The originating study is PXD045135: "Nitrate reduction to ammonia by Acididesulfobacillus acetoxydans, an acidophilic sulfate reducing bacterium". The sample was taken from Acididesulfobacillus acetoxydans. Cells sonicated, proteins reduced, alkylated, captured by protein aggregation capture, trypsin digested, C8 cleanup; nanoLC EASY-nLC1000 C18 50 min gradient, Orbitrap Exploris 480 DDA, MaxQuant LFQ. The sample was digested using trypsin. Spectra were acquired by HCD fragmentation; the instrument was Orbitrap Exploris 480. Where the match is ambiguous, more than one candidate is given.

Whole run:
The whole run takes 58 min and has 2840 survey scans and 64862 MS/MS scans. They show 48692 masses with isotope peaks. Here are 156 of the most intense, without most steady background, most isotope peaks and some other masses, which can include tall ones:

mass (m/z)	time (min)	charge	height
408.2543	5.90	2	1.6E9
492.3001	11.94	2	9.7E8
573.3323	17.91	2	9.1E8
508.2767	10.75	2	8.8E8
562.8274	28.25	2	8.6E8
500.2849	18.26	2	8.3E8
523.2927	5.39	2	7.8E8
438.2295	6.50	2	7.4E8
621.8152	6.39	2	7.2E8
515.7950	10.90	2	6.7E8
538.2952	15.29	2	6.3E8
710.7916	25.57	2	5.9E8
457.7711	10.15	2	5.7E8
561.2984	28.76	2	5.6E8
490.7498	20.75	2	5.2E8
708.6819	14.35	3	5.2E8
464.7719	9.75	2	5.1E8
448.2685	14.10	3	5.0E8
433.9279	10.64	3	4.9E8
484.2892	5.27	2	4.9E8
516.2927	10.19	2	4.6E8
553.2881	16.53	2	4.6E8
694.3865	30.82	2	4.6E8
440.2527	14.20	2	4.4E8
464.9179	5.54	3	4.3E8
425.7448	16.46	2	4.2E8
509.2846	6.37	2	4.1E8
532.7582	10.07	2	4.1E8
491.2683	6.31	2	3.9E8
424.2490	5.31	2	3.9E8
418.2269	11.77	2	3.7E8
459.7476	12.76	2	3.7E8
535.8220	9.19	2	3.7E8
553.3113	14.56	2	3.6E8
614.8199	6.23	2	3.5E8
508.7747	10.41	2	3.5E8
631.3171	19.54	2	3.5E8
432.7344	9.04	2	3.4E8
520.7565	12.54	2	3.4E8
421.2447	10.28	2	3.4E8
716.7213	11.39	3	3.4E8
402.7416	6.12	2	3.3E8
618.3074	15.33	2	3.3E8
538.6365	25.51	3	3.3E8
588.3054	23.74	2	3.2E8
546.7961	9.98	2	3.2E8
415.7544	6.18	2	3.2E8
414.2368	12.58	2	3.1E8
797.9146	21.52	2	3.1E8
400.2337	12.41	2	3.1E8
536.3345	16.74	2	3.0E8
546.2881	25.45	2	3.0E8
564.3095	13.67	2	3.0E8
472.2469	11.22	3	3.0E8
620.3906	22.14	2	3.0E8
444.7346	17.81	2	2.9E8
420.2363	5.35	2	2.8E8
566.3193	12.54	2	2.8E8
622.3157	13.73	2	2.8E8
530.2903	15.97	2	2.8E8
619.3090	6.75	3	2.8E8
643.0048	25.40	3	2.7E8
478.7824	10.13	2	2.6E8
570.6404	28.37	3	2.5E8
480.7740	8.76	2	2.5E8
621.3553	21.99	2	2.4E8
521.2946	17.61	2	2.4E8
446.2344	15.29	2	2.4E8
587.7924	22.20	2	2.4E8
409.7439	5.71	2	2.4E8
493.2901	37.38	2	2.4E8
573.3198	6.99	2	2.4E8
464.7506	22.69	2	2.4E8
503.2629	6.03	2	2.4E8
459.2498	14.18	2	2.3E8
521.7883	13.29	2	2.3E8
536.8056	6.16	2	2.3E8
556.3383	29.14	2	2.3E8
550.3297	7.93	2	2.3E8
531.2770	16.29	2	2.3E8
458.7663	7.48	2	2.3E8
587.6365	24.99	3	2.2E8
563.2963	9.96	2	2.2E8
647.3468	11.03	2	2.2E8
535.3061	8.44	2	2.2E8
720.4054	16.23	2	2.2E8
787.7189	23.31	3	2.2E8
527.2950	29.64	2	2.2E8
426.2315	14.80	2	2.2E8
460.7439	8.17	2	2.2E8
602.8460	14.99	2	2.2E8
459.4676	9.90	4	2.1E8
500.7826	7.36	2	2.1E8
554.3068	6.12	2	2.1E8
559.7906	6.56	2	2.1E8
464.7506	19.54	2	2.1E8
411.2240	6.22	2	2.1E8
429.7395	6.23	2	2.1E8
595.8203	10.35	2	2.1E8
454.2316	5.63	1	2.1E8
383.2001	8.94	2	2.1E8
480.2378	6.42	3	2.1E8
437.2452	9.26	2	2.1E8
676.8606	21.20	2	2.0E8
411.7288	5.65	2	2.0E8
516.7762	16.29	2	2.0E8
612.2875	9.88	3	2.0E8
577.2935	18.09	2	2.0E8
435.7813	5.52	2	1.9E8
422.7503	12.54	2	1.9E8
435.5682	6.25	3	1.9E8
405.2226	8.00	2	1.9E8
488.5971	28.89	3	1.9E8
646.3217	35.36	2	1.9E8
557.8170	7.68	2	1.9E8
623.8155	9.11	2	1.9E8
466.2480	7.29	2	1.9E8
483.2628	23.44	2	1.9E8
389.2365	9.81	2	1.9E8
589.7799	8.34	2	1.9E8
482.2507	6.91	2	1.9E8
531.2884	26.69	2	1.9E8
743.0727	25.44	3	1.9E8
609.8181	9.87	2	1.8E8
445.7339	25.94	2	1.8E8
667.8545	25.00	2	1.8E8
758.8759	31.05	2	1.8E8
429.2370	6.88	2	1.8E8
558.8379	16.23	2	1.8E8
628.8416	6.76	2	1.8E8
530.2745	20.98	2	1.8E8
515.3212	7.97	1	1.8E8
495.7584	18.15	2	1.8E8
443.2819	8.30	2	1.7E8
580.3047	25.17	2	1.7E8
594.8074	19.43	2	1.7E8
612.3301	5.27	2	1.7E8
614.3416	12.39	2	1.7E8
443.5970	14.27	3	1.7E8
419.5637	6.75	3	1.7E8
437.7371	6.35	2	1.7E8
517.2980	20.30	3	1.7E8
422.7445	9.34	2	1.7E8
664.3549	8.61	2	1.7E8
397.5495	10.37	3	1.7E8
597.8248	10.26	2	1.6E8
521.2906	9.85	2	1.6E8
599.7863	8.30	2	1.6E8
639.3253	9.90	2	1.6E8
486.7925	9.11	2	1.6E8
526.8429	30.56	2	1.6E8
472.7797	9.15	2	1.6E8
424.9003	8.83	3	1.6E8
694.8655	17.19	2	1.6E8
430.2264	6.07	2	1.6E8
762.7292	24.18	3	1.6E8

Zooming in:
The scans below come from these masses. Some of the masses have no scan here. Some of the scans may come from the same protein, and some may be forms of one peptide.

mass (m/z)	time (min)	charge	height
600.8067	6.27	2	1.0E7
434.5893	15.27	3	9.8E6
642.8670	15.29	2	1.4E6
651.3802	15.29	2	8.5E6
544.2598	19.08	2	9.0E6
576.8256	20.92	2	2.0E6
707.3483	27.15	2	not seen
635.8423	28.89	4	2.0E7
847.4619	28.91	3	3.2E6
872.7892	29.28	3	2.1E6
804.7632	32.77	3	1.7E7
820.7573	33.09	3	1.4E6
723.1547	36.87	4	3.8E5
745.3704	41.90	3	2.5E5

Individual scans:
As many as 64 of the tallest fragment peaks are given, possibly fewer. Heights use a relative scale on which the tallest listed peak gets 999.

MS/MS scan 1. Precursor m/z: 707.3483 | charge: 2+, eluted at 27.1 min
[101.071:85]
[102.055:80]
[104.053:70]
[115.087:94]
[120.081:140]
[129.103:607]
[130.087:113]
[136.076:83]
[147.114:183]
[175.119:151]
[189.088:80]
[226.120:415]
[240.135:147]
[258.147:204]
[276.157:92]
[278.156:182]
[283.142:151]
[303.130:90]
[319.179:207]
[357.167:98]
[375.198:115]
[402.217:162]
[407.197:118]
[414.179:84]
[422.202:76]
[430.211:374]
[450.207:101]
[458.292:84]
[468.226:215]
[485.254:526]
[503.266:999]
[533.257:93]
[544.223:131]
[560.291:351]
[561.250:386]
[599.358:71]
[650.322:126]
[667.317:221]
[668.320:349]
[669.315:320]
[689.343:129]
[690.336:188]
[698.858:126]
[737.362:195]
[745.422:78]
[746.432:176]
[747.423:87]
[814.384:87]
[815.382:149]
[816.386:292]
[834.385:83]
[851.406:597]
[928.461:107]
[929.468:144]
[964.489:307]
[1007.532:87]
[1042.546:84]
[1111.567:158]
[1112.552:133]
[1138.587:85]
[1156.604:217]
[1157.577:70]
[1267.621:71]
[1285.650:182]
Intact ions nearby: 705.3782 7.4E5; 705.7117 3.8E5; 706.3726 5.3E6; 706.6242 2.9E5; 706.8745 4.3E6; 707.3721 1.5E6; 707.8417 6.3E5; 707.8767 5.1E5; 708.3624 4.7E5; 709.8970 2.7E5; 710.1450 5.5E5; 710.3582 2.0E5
Leading candidate: TSNFLNSFQAER
Confidence in the match: 0.99
Fragment ions: 101.071 [imm Q], 102.055 [imm E], 120.081 [imm F], 175.119 [y1], 189.088 [b2], 303.130 [b3], 375.198 [y3], 450.207 [b4], 485.254 [y4-H2O], 503.266 [y4], 650.322 [y5], 737.362 [y6], 834.385 [y7-NH3], 851.406 [y7], 964.489 [y8], 1111.567 [y9]

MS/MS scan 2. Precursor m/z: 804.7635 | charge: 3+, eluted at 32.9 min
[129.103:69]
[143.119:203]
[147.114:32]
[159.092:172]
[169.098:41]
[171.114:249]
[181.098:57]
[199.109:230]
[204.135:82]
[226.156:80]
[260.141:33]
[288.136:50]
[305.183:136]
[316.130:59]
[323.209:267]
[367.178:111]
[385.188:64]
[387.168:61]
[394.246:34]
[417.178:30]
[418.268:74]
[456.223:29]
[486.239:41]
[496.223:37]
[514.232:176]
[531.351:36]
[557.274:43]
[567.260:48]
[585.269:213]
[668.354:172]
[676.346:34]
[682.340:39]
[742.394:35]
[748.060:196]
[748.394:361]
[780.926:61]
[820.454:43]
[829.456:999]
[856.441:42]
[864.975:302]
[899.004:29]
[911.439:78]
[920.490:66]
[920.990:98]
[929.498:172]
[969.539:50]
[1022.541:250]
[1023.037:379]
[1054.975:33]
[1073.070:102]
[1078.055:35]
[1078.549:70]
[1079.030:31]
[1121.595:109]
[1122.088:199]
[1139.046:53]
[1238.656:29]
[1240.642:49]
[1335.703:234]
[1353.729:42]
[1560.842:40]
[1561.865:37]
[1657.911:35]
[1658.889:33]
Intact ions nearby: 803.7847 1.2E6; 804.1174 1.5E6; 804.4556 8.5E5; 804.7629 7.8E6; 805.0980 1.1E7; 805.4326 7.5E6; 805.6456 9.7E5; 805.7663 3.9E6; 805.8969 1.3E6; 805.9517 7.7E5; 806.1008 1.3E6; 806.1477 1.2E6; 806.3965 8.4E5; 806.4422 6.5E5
Leading candidate: AVPTWEAPPKPGPDQFYLLTGK
Confidence in the match: 0.99
Fragment ions: 129.103 [y1-H2O], 143.119 [a2], 147.114 [y1], 159.092 [imm W], 169.098 [int AP], 171.114 [b2], 181.098 [int PT-H2O], 199.109 [int PT], 204.135 [y2], 226.156 [int PK], 260.141 [int TW-CO], 288.136 [int TW], 305.183 [y3], 316.130 [int WE], 323.209 [int PPK], 367.178 [int PTW-H2O], 385.188 [int PTW], 387.168 [int WEA], 394.246 [int APPK], 417.178 [int TWE], 418.268 [y4], 514.232 [int PTWE], 531.351 [y5], 585.269 [int PTWEA], 668.354 [y12^2+], 748.060 [y20^3+], 748.394 [y20^3+ isotope], 780.926 [y14^2+], 820.454 [y15-H2O^2+], 829.456 [y15^2+], 864.975 [y16^2+], 920.490 [y17-H2O^2+], 920.990 [y17-NH3^2+], 929.498 [y17^2+], 969.539 [y8], 1022.541 [y18^2+], 1023.037 [y18^2+ isotope], 1073.070 [y19^2+], 1121.595 [y20^2+], 1122.088 [y20^2+ isotope], 1238.656 [y11], 1335.703 [y12], 1560.842 [y14], 1657.911 [y15]

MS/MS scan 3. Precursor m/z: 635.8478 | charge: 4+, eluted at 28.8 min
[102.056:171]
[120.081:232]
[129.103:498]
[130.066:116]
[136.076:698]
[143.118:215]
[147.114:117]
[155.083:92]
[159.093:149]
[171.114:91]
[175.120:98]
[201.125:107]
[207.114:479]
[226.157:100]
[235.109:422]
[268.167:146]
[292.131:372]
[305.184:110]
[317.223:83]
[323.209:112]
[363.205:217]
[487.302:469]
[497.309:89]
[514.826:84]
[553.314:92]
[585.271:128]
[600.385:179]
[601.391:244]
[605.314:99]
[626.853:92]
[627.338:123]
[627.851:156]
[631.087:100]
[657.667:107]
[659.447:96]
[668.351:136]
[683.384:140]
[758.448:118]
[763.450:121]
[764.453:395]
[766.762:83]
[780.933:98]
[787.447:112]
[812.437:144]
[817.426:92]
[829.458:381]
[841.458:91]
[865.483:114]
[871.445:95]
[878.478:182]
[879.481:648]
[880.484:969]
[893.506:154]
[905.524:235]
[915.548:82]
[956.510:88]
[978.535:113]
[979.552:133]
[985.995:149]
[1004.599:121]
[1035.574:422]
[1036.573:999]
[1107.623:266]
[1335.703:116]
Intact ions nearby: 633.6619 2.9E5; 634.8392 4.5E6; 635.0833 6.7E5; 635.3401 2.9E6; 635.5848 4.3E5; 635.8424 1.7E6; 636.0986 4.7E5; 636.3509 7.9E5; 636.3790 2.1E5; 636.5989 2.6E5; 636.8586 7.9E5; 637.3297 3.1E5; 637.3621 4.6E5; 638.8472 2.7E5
Relative to scan 2, the neutral mass is about 128.09 Da heavier. Shared peaks include that scan's y1, y3, y12, y12^2+, y14^2+ and y15^2+.
Leading candidate: KAVPTWEAPPKPGPDQFYLLTGK
Confidence in the match: 0.90
Fragment ions: 102.056 [imm E], 120.081 [imm F], 129.103 [y1-H2O], 136.076 [imm Y], 147.114 [y1], 159.093 [imm W], 201.125 [y4-NH3^2+], 305.184 [y3], 497.309 [b5], 553.314 [y15^3+], 668.351 [y12^2+], 683.384 [b6], 780.933 [y14^2+], 812.437 [b7], 829.458 [y15^2+], 841.458 [b16-H2O^2+], 1335.703 [y12]
Another precursor seems to contribute: YAGVDYIGALAR, charge 2, m/z 634.84; its peaks: 175.120 [y1], 235.109 [b2], 292.131 [b3], 487.302 [y5], 600.385 [y6], 763.450 [y7], 878.478 [y8]

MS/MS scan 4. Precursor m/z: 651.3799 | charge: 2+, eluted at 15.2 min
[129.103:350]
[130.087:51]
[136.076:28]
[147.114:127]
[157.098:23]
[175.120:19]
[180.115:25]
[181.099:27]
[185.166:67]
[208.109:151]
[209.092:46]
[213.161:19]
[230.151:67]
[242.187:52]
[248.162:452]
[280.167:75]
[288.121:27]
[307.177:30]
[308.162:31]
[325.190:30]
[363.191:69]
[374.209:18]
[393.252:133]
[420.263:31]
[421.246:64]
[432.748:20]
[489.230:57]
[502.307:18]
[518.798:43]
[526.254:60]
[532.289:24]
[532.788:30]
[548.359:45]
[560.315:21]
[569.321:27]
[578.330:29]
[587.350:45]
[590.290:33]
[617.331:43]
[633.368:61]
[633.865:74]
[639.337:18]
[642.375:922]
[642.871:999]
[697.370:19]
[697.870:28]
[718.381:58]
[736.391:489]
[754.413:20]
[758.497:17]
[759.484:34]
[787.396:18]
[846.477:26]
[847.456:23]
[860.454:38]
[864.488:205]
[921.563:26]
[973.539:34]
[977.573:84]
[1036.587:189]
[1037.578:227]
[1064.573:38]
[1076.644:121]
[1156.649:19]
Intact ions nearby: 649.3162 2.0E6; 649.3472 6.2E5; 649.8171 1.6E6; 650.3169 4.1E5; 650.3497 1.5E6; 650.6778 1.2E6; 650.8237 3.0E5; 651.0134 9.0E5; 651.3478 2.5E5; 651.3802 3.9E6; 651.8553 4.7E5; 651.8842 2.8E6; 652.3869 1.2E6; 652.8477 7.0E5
Leading candidate: QPVIKPLYDTK
Confidence in the match: 0.99
Fragment ions: 129.103 [y1-H2O], 130.087 [y1-NH3], 136.076 [imm Y], 147.114 [y1], 185.166 [int VI-CO], 208.109 [b2-H2O], 209.092 [b2-NH3], 213.161 [int VI], 230.151 [y2-H2O], 242.187 [int IK], 248.162 [y2], 307.177 [b3-H2O], 308.162 [b3-NH3], 325.190 [b3], 363.191 [y3], 374.209 [int PLY], 420.263 [b4-H2O], 421.246 [b4-NH3], 432.748 [y7^2+], 502.307 [int KPLY], 518.798 [b9-H2O^2+], 526.254 [y4], 548.359 [b5-H2O], 569.321 [b10-H2O^2+], 578.330 [b10^2+], 587.350 [y10^2+], 590.290 [int PLYDT], 639.337 [y5], 642.375 [precursor-H2O^2+], 642.871 [precursor-NH3^2+], 718.381 [y6-H2O], 736.391 [y6], 758.497 [b7-H2O], 759.484 [b7-NH3], 846.477 [y7-H2O], 847.456 [y7-NH3], 864.488 [y7], 921.563 [b8-H2O], 977.573 [y8], 1036.587 [b9-H2O], 1037.578 [b9-NH3], 1076.644 [y9]

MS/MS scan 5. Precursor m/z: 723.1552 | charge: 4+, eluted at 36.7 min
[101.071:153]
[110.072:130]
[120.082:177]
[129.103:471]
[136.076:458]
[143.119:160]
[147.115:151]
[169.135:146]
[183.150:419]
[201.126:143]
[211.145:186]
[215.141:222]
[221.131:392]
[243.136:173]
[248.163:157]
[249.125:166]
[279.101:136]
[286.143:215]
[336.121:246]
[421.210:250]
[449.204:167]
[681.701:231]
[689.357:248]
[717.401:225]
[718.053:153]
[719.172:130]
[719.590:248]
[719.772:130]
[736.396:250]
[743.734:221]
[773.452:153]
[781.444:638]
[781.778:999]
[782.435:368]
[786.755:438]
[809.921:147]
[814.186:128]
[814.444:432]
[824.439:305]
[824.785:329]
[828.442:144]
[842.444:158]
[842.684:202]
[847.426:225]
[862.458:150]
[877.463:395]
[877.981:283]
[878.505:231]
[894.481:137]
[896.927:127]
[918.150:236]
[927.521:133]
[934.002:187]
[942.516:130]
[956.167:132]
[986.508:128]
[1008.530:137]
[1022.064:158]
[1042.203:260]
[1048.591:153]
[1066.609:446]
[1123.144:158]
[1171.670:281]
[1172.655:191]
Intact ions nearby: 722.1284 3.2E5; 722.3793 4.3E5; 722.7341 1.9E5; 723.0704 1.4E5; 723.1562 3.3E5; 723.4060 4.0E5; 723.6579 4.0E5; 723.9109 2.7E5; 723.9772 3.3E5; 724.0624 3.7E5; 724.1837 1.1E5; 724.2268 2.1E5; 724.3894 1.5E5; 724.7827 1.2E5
Compared with scan 4, this peptide measures about 1587.85 Da heavier. Recurring here: scan 4's y1, y2 and y6.
Leading candidate: YDGLVPIGDEIFIRQPVIKPLYDTK
Confidence in the match: 0.90
Fragment ions: 101.071 [imm Q], 120.082 [imm F], 129.103 [y1-H2O], 136.076 [imm Y], 147.115 [y1], 248.163 [y2], 279.101 [b2], 286.143 [int DGL], 336.121 [b3], 421.210 [a4], 449.204 [b4], 736.396 [y6], 781.444 [y20^3+], 781.778 [y20^3+ isotope], 1066.609 [y18^2+], 1123.144 [y19^2+], 1171.670 [y20^2+]

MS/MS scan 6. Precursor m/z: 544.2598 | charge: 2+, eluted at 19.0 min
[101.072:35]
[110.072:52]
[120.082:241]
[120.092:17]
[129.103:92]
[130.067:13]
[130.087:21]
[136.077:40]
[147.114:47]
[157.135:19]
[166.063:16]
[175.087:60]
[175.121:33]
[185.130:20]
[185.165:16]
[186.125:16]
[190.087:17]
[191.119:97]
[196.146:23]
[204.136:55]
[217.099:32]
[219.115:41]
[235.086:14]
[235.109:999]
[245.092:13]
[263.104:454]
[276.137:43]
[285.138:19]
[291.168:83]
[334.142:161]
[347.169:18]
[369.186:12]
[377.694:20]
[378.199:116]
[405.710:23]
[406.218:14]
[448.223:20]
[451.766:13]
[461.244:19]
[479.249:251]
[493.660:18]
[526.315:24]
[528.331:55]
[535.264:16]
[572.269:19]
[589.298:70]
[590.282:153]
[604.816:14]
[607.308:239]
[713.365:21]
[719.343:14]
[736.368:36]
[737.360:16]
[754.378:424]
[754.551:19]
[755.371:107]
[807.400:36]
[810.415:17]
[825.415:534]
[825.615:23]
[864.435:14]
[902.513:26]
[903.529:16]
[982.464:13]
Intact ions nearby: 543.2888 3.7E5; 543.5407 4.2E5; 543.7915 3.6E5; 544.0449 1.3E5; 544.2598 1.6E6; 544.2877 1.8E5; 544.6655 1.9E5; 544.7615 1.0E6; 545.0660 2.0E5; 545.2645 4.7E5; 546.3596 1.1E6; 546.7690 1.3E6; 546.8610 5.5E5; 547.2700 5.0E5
Leading candidate: DFAFQTSSGK
Confidence in the match: 0.99
Fragment ions: 101.072 [imm Q], 120.082 [imm F], 129.103 [y1-H2O], 130.087 [y1-NH3], 147.114 [y1], 186.125 [y2-H2O], 191.119 [int FA-CO], 204.136 [y2], 219.115 [int FA], 235.109 [a2], 245.092 [b2-H2O], 263.104 [b2], 276.137 [int FQ], 291.168 [y3], 334.142 [b3], 377.694 [y7^2+], 378.199 [y4], 448.223 [int AFQT], 479.249 [y5], 589.298 [y6-H2O], 590.282 [y6-NH3], 607.308 [y6], 736.368 [y7-H2O], 754.378 [y7], 807.400 [y8-H2O], 825.415 [y8]

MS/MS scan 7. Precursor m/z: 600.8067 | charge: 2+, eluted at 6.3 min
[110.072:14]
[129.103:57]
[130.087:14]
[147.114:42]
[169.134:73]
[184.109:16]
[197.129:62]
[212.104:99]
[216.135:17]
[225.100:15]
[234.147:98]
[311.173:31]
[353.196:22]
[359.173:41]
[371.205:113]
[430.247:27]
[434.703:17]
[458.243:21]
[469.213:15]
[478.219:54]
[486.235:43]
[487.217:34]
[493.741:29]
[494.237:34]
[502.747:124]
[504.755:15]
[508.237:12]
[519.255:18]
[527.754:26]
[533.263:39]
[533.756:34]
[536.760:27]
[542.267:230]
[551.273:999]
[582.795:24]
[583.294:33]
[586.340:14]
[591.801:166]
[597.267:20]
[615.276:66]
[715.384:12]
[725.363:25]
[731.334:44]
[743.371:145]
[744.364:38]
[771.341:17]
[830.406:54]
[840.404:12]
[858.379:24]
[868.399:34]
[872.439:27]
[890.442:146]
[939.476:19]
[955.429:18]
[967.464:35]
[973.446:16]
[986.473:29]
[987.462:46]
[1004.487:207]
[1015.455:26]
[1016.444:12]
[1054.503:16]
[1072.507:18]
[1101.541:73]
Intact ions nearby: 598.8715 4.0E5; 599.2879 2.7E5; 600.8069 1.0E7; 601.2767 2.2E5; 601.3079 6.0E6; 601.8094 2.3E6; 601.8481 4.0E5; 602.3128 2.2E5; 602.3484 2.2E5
Leading candidate: VPNFKEDHSK
Confidence in the match: 0.99
Fragment ions: 110.072 [imm H], 129.103 [y1-H2O], 130.087 [y1-NH3], 147.114 [y1], 169.134 [a2], 184.109 [int PN-CO], 197.129 [b2], 212.104 [int PN], 216.135 [y2-H2O], 225.100 [int HS], 234.147 [y2], 311.173 [b3], 353.196 [y3-H2O], 359.173 [int PNF], 371.205 [y3], 430.247 [a4], 458.243 [b4], 486.235 [y4], 493.741 [y8-H2O^2+], 494.237 [y8-NH3^2+], 502.747 [y8^2+], 527.754 [b9^2+], 542.267 [y9-H2O^2+], 551.273 [y9^2+], 586.340 [b5], 591.801 [precursor-H2O^2+], 597.267 [y5-H2O], 615.276 [y5], 715.384 [b6], 725.363 [y6-H2O], 743.371 [y6], 830.406 [b7], 872.439 [y7-H2O], 890.442 [y7], 939.476 [a8], 967.464 [b8], 986.473 [y8-H2O], 987.462 [y8-NH3], 1004.487 [y8], 1054.503 [b9], 1101.541 [y9]

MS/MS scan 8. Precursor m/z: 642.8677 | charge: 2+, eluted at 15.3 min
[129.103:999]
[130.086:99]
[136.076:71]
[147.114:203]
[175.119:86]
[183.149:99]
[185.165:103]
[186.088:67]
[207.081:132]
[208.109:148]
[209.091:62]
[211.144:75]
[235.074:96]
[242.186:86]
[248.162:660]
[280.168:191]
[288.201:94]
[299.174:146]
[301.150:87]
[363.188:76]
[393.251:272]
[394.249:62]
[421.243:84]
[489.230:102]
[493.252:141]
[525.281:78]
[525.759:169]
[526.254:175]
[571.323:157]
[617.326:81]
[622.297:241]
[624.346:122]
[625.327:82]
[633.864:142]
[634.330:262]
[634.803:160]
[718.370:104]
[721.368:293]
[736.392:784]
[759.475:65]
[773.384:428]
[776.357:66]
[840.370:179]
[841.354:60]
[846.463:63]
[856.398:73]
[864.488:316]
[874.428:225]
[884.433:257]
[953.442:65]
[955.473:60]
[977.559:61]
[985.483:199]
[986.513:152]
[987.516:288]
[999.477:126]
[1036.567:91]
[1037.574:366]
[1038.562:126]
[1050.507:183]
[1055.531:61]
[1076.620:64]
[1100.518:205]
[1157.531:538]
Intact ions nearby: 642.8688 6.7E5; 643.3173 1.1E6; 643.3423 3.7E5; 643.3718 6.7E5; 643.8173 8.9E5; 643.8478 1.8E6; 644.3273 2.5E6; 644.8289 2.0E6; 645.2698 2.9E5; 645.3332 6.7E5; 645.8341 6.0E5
Against scan 4, this peptide measures about 17.02 Da lighter. The peaks in common include scan 4's y1, y2, y3, y4, y6, y7, y8 and y9.
Leading candidate: (-17.03)-QPVIKPLYDTK
Confidence in the match: 0.99
Fragment ions: 129.103 [y1-H2O], 130.086 [y1-NH3], 136.076 [imm Y], 147.114 [y1], 209.091 [b2], 248.162 [y2], 280.168 [a3], 363.188 [y3], 393.251 [a4], 421.243 [b4], 526.254 [y4], 622.297 [y5-NH3], 633.864 [precursor-H2O^2+], 718.370 [y6-H2O], 736.392 [y6], 759.475 [b7], 846.463 [y7-H2O], 864.488 [y7], 977.559 [y8], 1037.574 [b9], 1076.620 [y9]
Another precursor seems to contribute: KGDTYVEFGGGR, charge 2, m/z 643.32; its peaks: 175.119 [y1], 301.150 [b3], 493.252 [y5], 721.368 [y7], 884.433 [y8], 985.483 [y9], 1157.531 [y11]

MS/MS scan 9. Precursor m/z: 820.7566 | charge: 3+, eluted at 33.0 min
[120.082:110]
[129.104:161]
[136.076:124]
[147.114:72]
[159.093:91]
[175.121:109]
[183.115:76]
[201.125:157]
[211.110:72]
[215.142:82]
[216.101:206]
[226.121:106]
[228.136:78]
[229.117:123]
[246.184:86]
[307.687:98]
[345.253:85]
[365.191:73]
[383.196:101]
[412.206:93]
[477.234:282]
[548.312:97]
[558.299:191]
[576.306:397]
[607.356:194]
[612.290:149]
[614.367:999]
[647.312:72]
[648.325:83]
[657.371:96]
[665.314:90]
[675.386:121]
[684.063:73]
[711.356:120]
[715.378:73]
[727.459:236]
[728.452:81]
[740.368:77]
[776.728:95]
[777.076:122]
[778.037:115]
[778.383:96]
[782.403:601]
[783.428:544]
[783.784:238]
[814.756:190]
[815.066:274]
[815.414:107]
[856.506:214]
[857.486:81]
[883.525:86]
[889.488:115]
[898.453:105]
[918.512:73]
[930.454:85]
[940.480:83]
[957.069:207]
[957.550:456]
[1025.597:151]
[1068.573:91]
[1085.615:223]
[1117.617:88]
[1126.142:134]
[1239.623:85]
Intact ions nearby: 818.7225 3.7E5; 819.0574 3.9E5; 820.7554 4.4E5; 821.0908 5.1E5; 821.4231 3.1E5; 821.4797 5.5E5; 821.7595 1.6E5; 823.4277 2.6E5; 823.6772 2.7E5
Leading candidate: EVATYTPQWAEVQTEIPAGTIR
Confidence in the match: 0.90
Fragment ions: 136.076 [imm Y], 159.093 [imm W], 175.121 [y1], 201.125 [a2], 211.110 [b2-H2O], 226.121 [int PAG], 229.117 [b2], 307.687 [y6^2+], 383.196 [b4-H2O], 614.367 [y6], 647.312 [b6-H2O], 657.371 [y12^2+], 665.314 [b6], 711.356 [int PQWAEV], 727.459 [y7], 814.756 [precursor-H2O^3+], 815.066 [precursor-NH3^3+], 856.506 [y8], 889.488 [y16-H2O^2+], 898.453 [y16^2+], 940.480 [y17-NH3^2+], 957.550 [y9], 1068.573 [y10-NH3], 1085.615 [y10]

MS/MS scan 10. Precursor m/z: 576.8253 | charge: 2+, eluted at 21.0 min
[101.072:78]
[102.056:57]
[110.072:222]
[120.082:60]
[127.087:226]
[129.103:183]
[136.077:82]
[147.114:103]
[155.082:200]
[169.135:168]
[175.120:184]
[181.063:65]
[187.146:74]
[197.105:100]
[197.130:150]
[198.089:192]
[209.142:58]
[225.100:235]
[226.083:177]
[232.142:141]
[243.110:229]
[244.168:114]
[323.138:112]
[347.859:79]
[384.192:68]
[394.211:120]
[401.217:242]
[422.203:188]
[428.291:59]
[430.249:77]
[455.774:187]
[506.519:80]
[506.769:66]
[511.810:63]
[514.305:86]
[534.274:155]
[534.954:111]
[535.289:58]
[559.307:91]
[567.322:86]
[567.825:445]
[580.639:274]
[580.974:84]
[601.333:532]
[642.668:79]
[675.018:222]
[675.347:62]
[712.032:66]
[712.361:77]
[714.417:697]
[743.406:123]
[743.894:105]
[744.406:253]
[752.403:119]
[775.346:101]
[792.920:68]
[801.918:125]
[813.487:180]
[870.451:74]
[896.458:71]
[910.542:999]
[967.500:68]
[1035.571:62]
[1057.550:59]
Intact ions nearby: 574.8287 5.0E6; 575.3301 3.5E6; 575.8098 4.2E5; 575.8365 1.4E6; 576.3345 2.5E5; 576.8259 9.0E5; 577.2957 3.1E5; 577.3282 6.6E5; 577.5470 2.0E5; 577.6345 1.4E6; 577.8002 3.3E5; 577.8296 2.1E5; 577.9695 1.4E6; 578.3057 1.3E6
Leading candidate: QNPVLSIPER
Confidence in the match: 0.99
Fragment ions: 101.072 [a1], 102.056 [imm E], 169.135 [int PV-CO], 175.120 [y1], 197.130 [int PV], 225.100 [b2-H2O], 226.083 [b2-NH3], 243.110 [b2], 323.138 [b3-NH3], 384.192 [y3-NH3], 401.217 [y3], 422.203 [b4-NH3], 455.774 [y8^2+], 514.305 [y4], 535.289 [b5-NH3], 567.825 [precursor-H2O^2+], 601.333 [y5], 714.417 [y6], 813.487 [y7], 910.542 [y8]

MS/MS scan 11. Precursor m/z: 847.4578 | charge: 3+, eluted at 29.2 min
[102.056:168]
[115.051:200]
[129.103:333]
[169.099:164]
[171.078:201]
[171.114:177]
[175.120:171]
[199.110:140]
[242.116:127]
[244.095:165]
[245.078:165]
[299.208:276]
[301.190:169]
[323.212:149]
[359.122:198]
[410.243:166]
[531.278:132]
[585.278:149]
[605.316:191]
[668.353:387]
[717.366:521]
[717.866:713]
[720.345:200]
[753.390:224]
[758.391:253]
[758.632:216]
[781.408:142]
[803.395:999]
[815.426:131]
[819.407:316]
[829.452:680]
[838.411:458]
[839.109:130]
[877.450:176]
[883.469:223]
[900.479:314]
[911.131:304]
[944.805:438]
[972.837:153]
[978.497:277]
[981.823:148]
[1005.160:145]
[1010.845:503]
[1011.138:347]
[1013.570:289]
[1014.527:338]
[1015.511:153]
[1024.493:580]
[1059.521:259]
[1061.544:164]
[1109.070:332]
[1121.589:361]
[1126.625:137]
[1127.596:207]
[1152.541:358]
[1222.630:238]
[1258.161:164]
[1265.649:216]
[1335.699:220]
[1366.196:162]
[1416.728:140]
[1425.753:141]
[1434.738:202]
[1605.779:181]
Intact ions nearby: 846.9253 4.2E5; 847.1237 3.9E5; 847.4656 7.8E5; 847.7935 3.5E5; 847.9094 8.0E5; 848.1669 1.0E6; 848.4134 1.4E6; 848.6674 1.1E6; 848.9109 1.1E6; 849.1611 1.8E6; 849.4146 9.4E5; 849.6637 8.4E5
The same neutral mass as scan 3, in a different charge state and at about the same time. Shared peaks include scan 3's y12, y12^2+ and y15^2+.
Leading candidate: KAVPTWEAPPKPGPDQFYLLTGK
Confidence in the match: 0.60
Could also be: other 0.40
Fragment ions: 102.056 [imm E], 129.103 [y1-H2O], 299.208 [b3], 668.353 [y12^2+], 829.452 [y15^2+], 883.469 [b8], 1121.589 [y20^2+], 1335.699 [y12]
Another precursor seems to contribute: GGEDPTTTDANLVAGRLDPGNFENKVDMEAVR, charge 4, m/z 847.91; its peaks: 115.051 [b2], 175.120 [y1], 244.095 [b3], 359.122 [b4], 819.407 [y7], 1061.544 [y9], 1605.779 [y14]

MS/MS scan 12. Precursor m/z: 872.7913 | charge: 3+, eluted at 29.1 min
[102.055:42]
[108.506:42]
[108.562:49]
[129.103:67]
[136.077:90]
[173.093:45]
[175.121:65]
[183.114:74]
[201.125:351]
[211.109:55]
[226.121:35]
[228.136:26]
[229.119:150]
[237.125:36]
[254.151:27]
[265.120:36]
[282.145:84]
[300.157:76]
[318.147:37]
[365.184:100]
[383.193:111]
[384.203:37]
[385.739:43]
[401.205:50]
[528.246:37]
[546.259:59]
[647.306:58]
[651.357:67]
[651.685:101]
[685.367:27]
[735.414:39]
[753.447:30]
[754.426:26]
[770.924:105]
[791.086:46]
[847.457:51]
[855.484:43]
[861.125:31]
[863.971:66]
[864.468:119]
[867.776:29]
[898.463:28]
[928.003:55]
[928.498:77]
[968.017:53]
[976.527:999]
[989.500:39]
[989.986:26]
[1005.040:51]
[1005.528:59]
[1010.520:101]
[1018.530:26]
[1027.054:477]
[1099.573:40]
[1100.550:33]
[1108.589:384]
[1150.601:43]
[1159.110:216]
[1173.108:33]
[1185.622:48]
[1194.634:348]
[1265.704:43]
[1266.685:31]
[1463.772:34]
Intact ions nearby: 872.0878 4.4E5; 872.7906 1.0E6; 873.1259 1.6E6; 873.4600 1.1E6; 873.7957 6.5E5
Compared with scan 9, this peptide measures about 156.10 Da heavier. Shared peaks include that scan's b2 and y1. Shifted by that mass, divided by the ion's charge: scan 9's y6^2+ to 385.739 (y7^2+ here), y12^2+ to 735.414 (y13^2+ here), y16^2+ to 976.527 (y17^2+ here).
Leading candidate: EVATYTPQWAEVQTEIPAGTIRR
Confidence in the match: 0.99
Fragment ions: 102.055 [a1], 136.077 [imm Y], 173.093 [int AT], 175.121 [y1], 201.125 [a2], 211.109 [b2-H2O], 226.121 [int PQ], 228.136 [int VQ], 229.119 [b2], 237.125 [int TY-CO], 265.120 [int TY], 282.145 [b3-H2O], 300.157 [b3], 383.193 [b4-H2O], 385.739 [y7^2+], 401.205 [b4], 546.259 [b5-H2O], 647.306 [b6-H2O], 735.414 [y13^2+], 753.447 [y7-NH3], 770.924 [y14^2+], 863.971 [y15^2+], 864.468 [y15^2+ isotope], 928.003 [y16^2+], 928.498 [y16^2+ isotope], 968.017 [y17-NH3^2+], 976.527 [y17^2+], 1018.530 [y18-NH3^2+], 1027.054 [y18^2+], 1099.573 [y19-H2O^2+], 1108.589 [y19^2+], 1150.601 [y20-NH3^2+], 1159.110 [y20^2+], 1185.622 [y21-H2O^2+], 1194.634 [y21^2+]

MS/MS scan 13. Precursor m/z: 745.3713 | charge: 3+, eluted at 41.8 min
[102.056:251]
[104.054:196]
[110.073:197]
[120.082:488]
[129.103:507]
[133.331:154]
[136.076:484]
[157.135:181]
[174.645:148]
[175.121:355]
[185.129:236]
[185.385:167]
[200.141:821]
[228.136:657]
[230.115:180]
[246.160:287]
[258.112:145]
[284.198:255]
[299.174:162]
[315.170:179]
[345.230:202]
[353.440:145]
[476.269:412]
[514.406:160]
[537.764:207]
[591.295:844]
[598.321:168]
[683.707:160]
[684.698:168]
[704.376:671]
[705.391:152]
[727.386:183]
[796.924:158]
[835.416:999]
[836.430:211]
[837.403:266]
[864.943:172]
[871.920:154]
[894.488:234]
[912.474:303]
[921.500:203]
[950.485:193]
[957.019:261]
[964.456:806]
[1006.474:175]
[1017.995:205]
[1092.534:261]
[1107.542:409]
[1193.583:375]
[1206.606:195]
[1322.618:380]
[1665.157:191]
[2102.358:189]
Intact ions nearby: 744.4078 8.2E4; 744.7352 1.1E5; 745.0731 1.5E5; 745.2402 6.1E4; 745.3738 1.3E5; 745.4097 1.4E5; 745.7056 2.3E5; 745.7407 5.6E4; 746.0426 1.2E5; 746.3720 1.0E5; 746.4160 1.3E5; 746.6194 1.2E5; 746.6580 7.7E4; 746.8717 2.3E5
Leading candidate: NLAEGISNIETQEMIDMVAR
Confidence in the match: 0.99
Fragment ions: 102.056 [imm E], 104.054 [imm M], 157.135 [int LA-CO], 175.121 [y1], 185.129 [int LA], 200.141 [a2], 228.136 [b2], 230.115 [int TQ], 246.160 [y2], 258.112 [int QE], 299.174 [b3], 315.170 [int ISN], 345.230 [y3], 476.269 [y4], 537.764 [y9-H2O^2+], 591.295 [y5], 598.321 [b6], 704.376 [y6], 835.416 [y7], 894.488 [b9-H2O], 912.474 [b9], 964.456 [y8], 1092.534 [y9], 1193.583 [y10], 1322.618 [y11]

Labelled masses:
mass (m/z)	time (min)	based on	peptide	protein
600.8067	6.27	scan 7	VPNFKEDHSK	Molybdopterin oxidoreductase Fe4S4 domain protein (A0A8S0W260)
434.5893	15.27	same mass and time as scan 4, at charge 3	QPVIKPLYDTK	Molybdopterin oxidoreductase Fe4S4 domain protein (A0A8S0W260)
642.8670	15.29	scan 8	(-17.03)-QPVIKPLYDTK	Molybdopterin oxidoreductase Fe4S4 domain protein (A0A8S0W260)
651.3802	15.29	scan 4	QPVIKPLYDTK	Molybdopterin oxidoreductase Fe4S4 domain protein (A0A8S0W260)
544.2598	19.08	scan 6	DFAFQTSSGK	Molybdopterin oxidoreductase Fe4S4 domain protein (A0A8S0W260)
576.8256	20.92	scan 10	QNPVLSIPER	Molybdopterin oxidoreductase Fe4S4 domain protein (A0A8S0W260)
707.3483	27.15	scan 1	TSNFLNSFQAER	Molybdopterin oxidoreductase Fe4S4 domain protein (A0A8S0W260)
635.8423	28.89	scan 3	KAVPTWEAPPKPGPDQFYLLTGK	Molybdopterin oxidoreductase Fe4S4 domain protein (A0A8S0W260)
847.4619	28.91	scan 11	KAVPTWEAPPKPGPDQFYLLTGK (uncertain)	Molybdopterin oxidoreductase Fe4S4 domain protein (A0A8S0W260), if the peptide is right
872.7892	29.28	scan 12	EVATYTPQWAEVQTEIPAGTIRR	Molybdopterin oxidoreductase Fe4S4 domain protein (A0A8S0W260)
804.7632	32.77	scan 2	AVPTWEAPPKPGPDQFYLLTGK	Molybdopterin oxidoreductase Fe4S4 domain protein (A0A8S0W260)
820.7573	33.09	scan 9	EVATYTPQWAEVQTEIPAGTIR	Molybdopterin oxidoreductase Fe4S4 domain protein (A0A8S0W260)
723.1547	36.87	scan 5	YDGLVPIGDEIFIRQPVIKPLYDTK	Molybdopterin oxidoreductase Fe4S4 domain protein (A0A8S0W260)
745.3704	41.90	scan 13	NLAEGISNIETQEMIDMVAR	Molybdopterin oxidoreductase Fe4S4 domain protein (A0A8S0W260)

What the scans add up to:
- Scans 1, 2, 3, 4, 5, 6, 7, 8, 9, 10, 12 and 13: 11 peptides of Molybdopterin oxidoreductase Fe4S4 domain protein (DEACI_1011, A0A8S0W260). These scans cover residues 221-240, 303-325, 345-356, 441-450, 490-514, 564-583 and 597-619 of its 735 residues. Scan 11 may belong here too.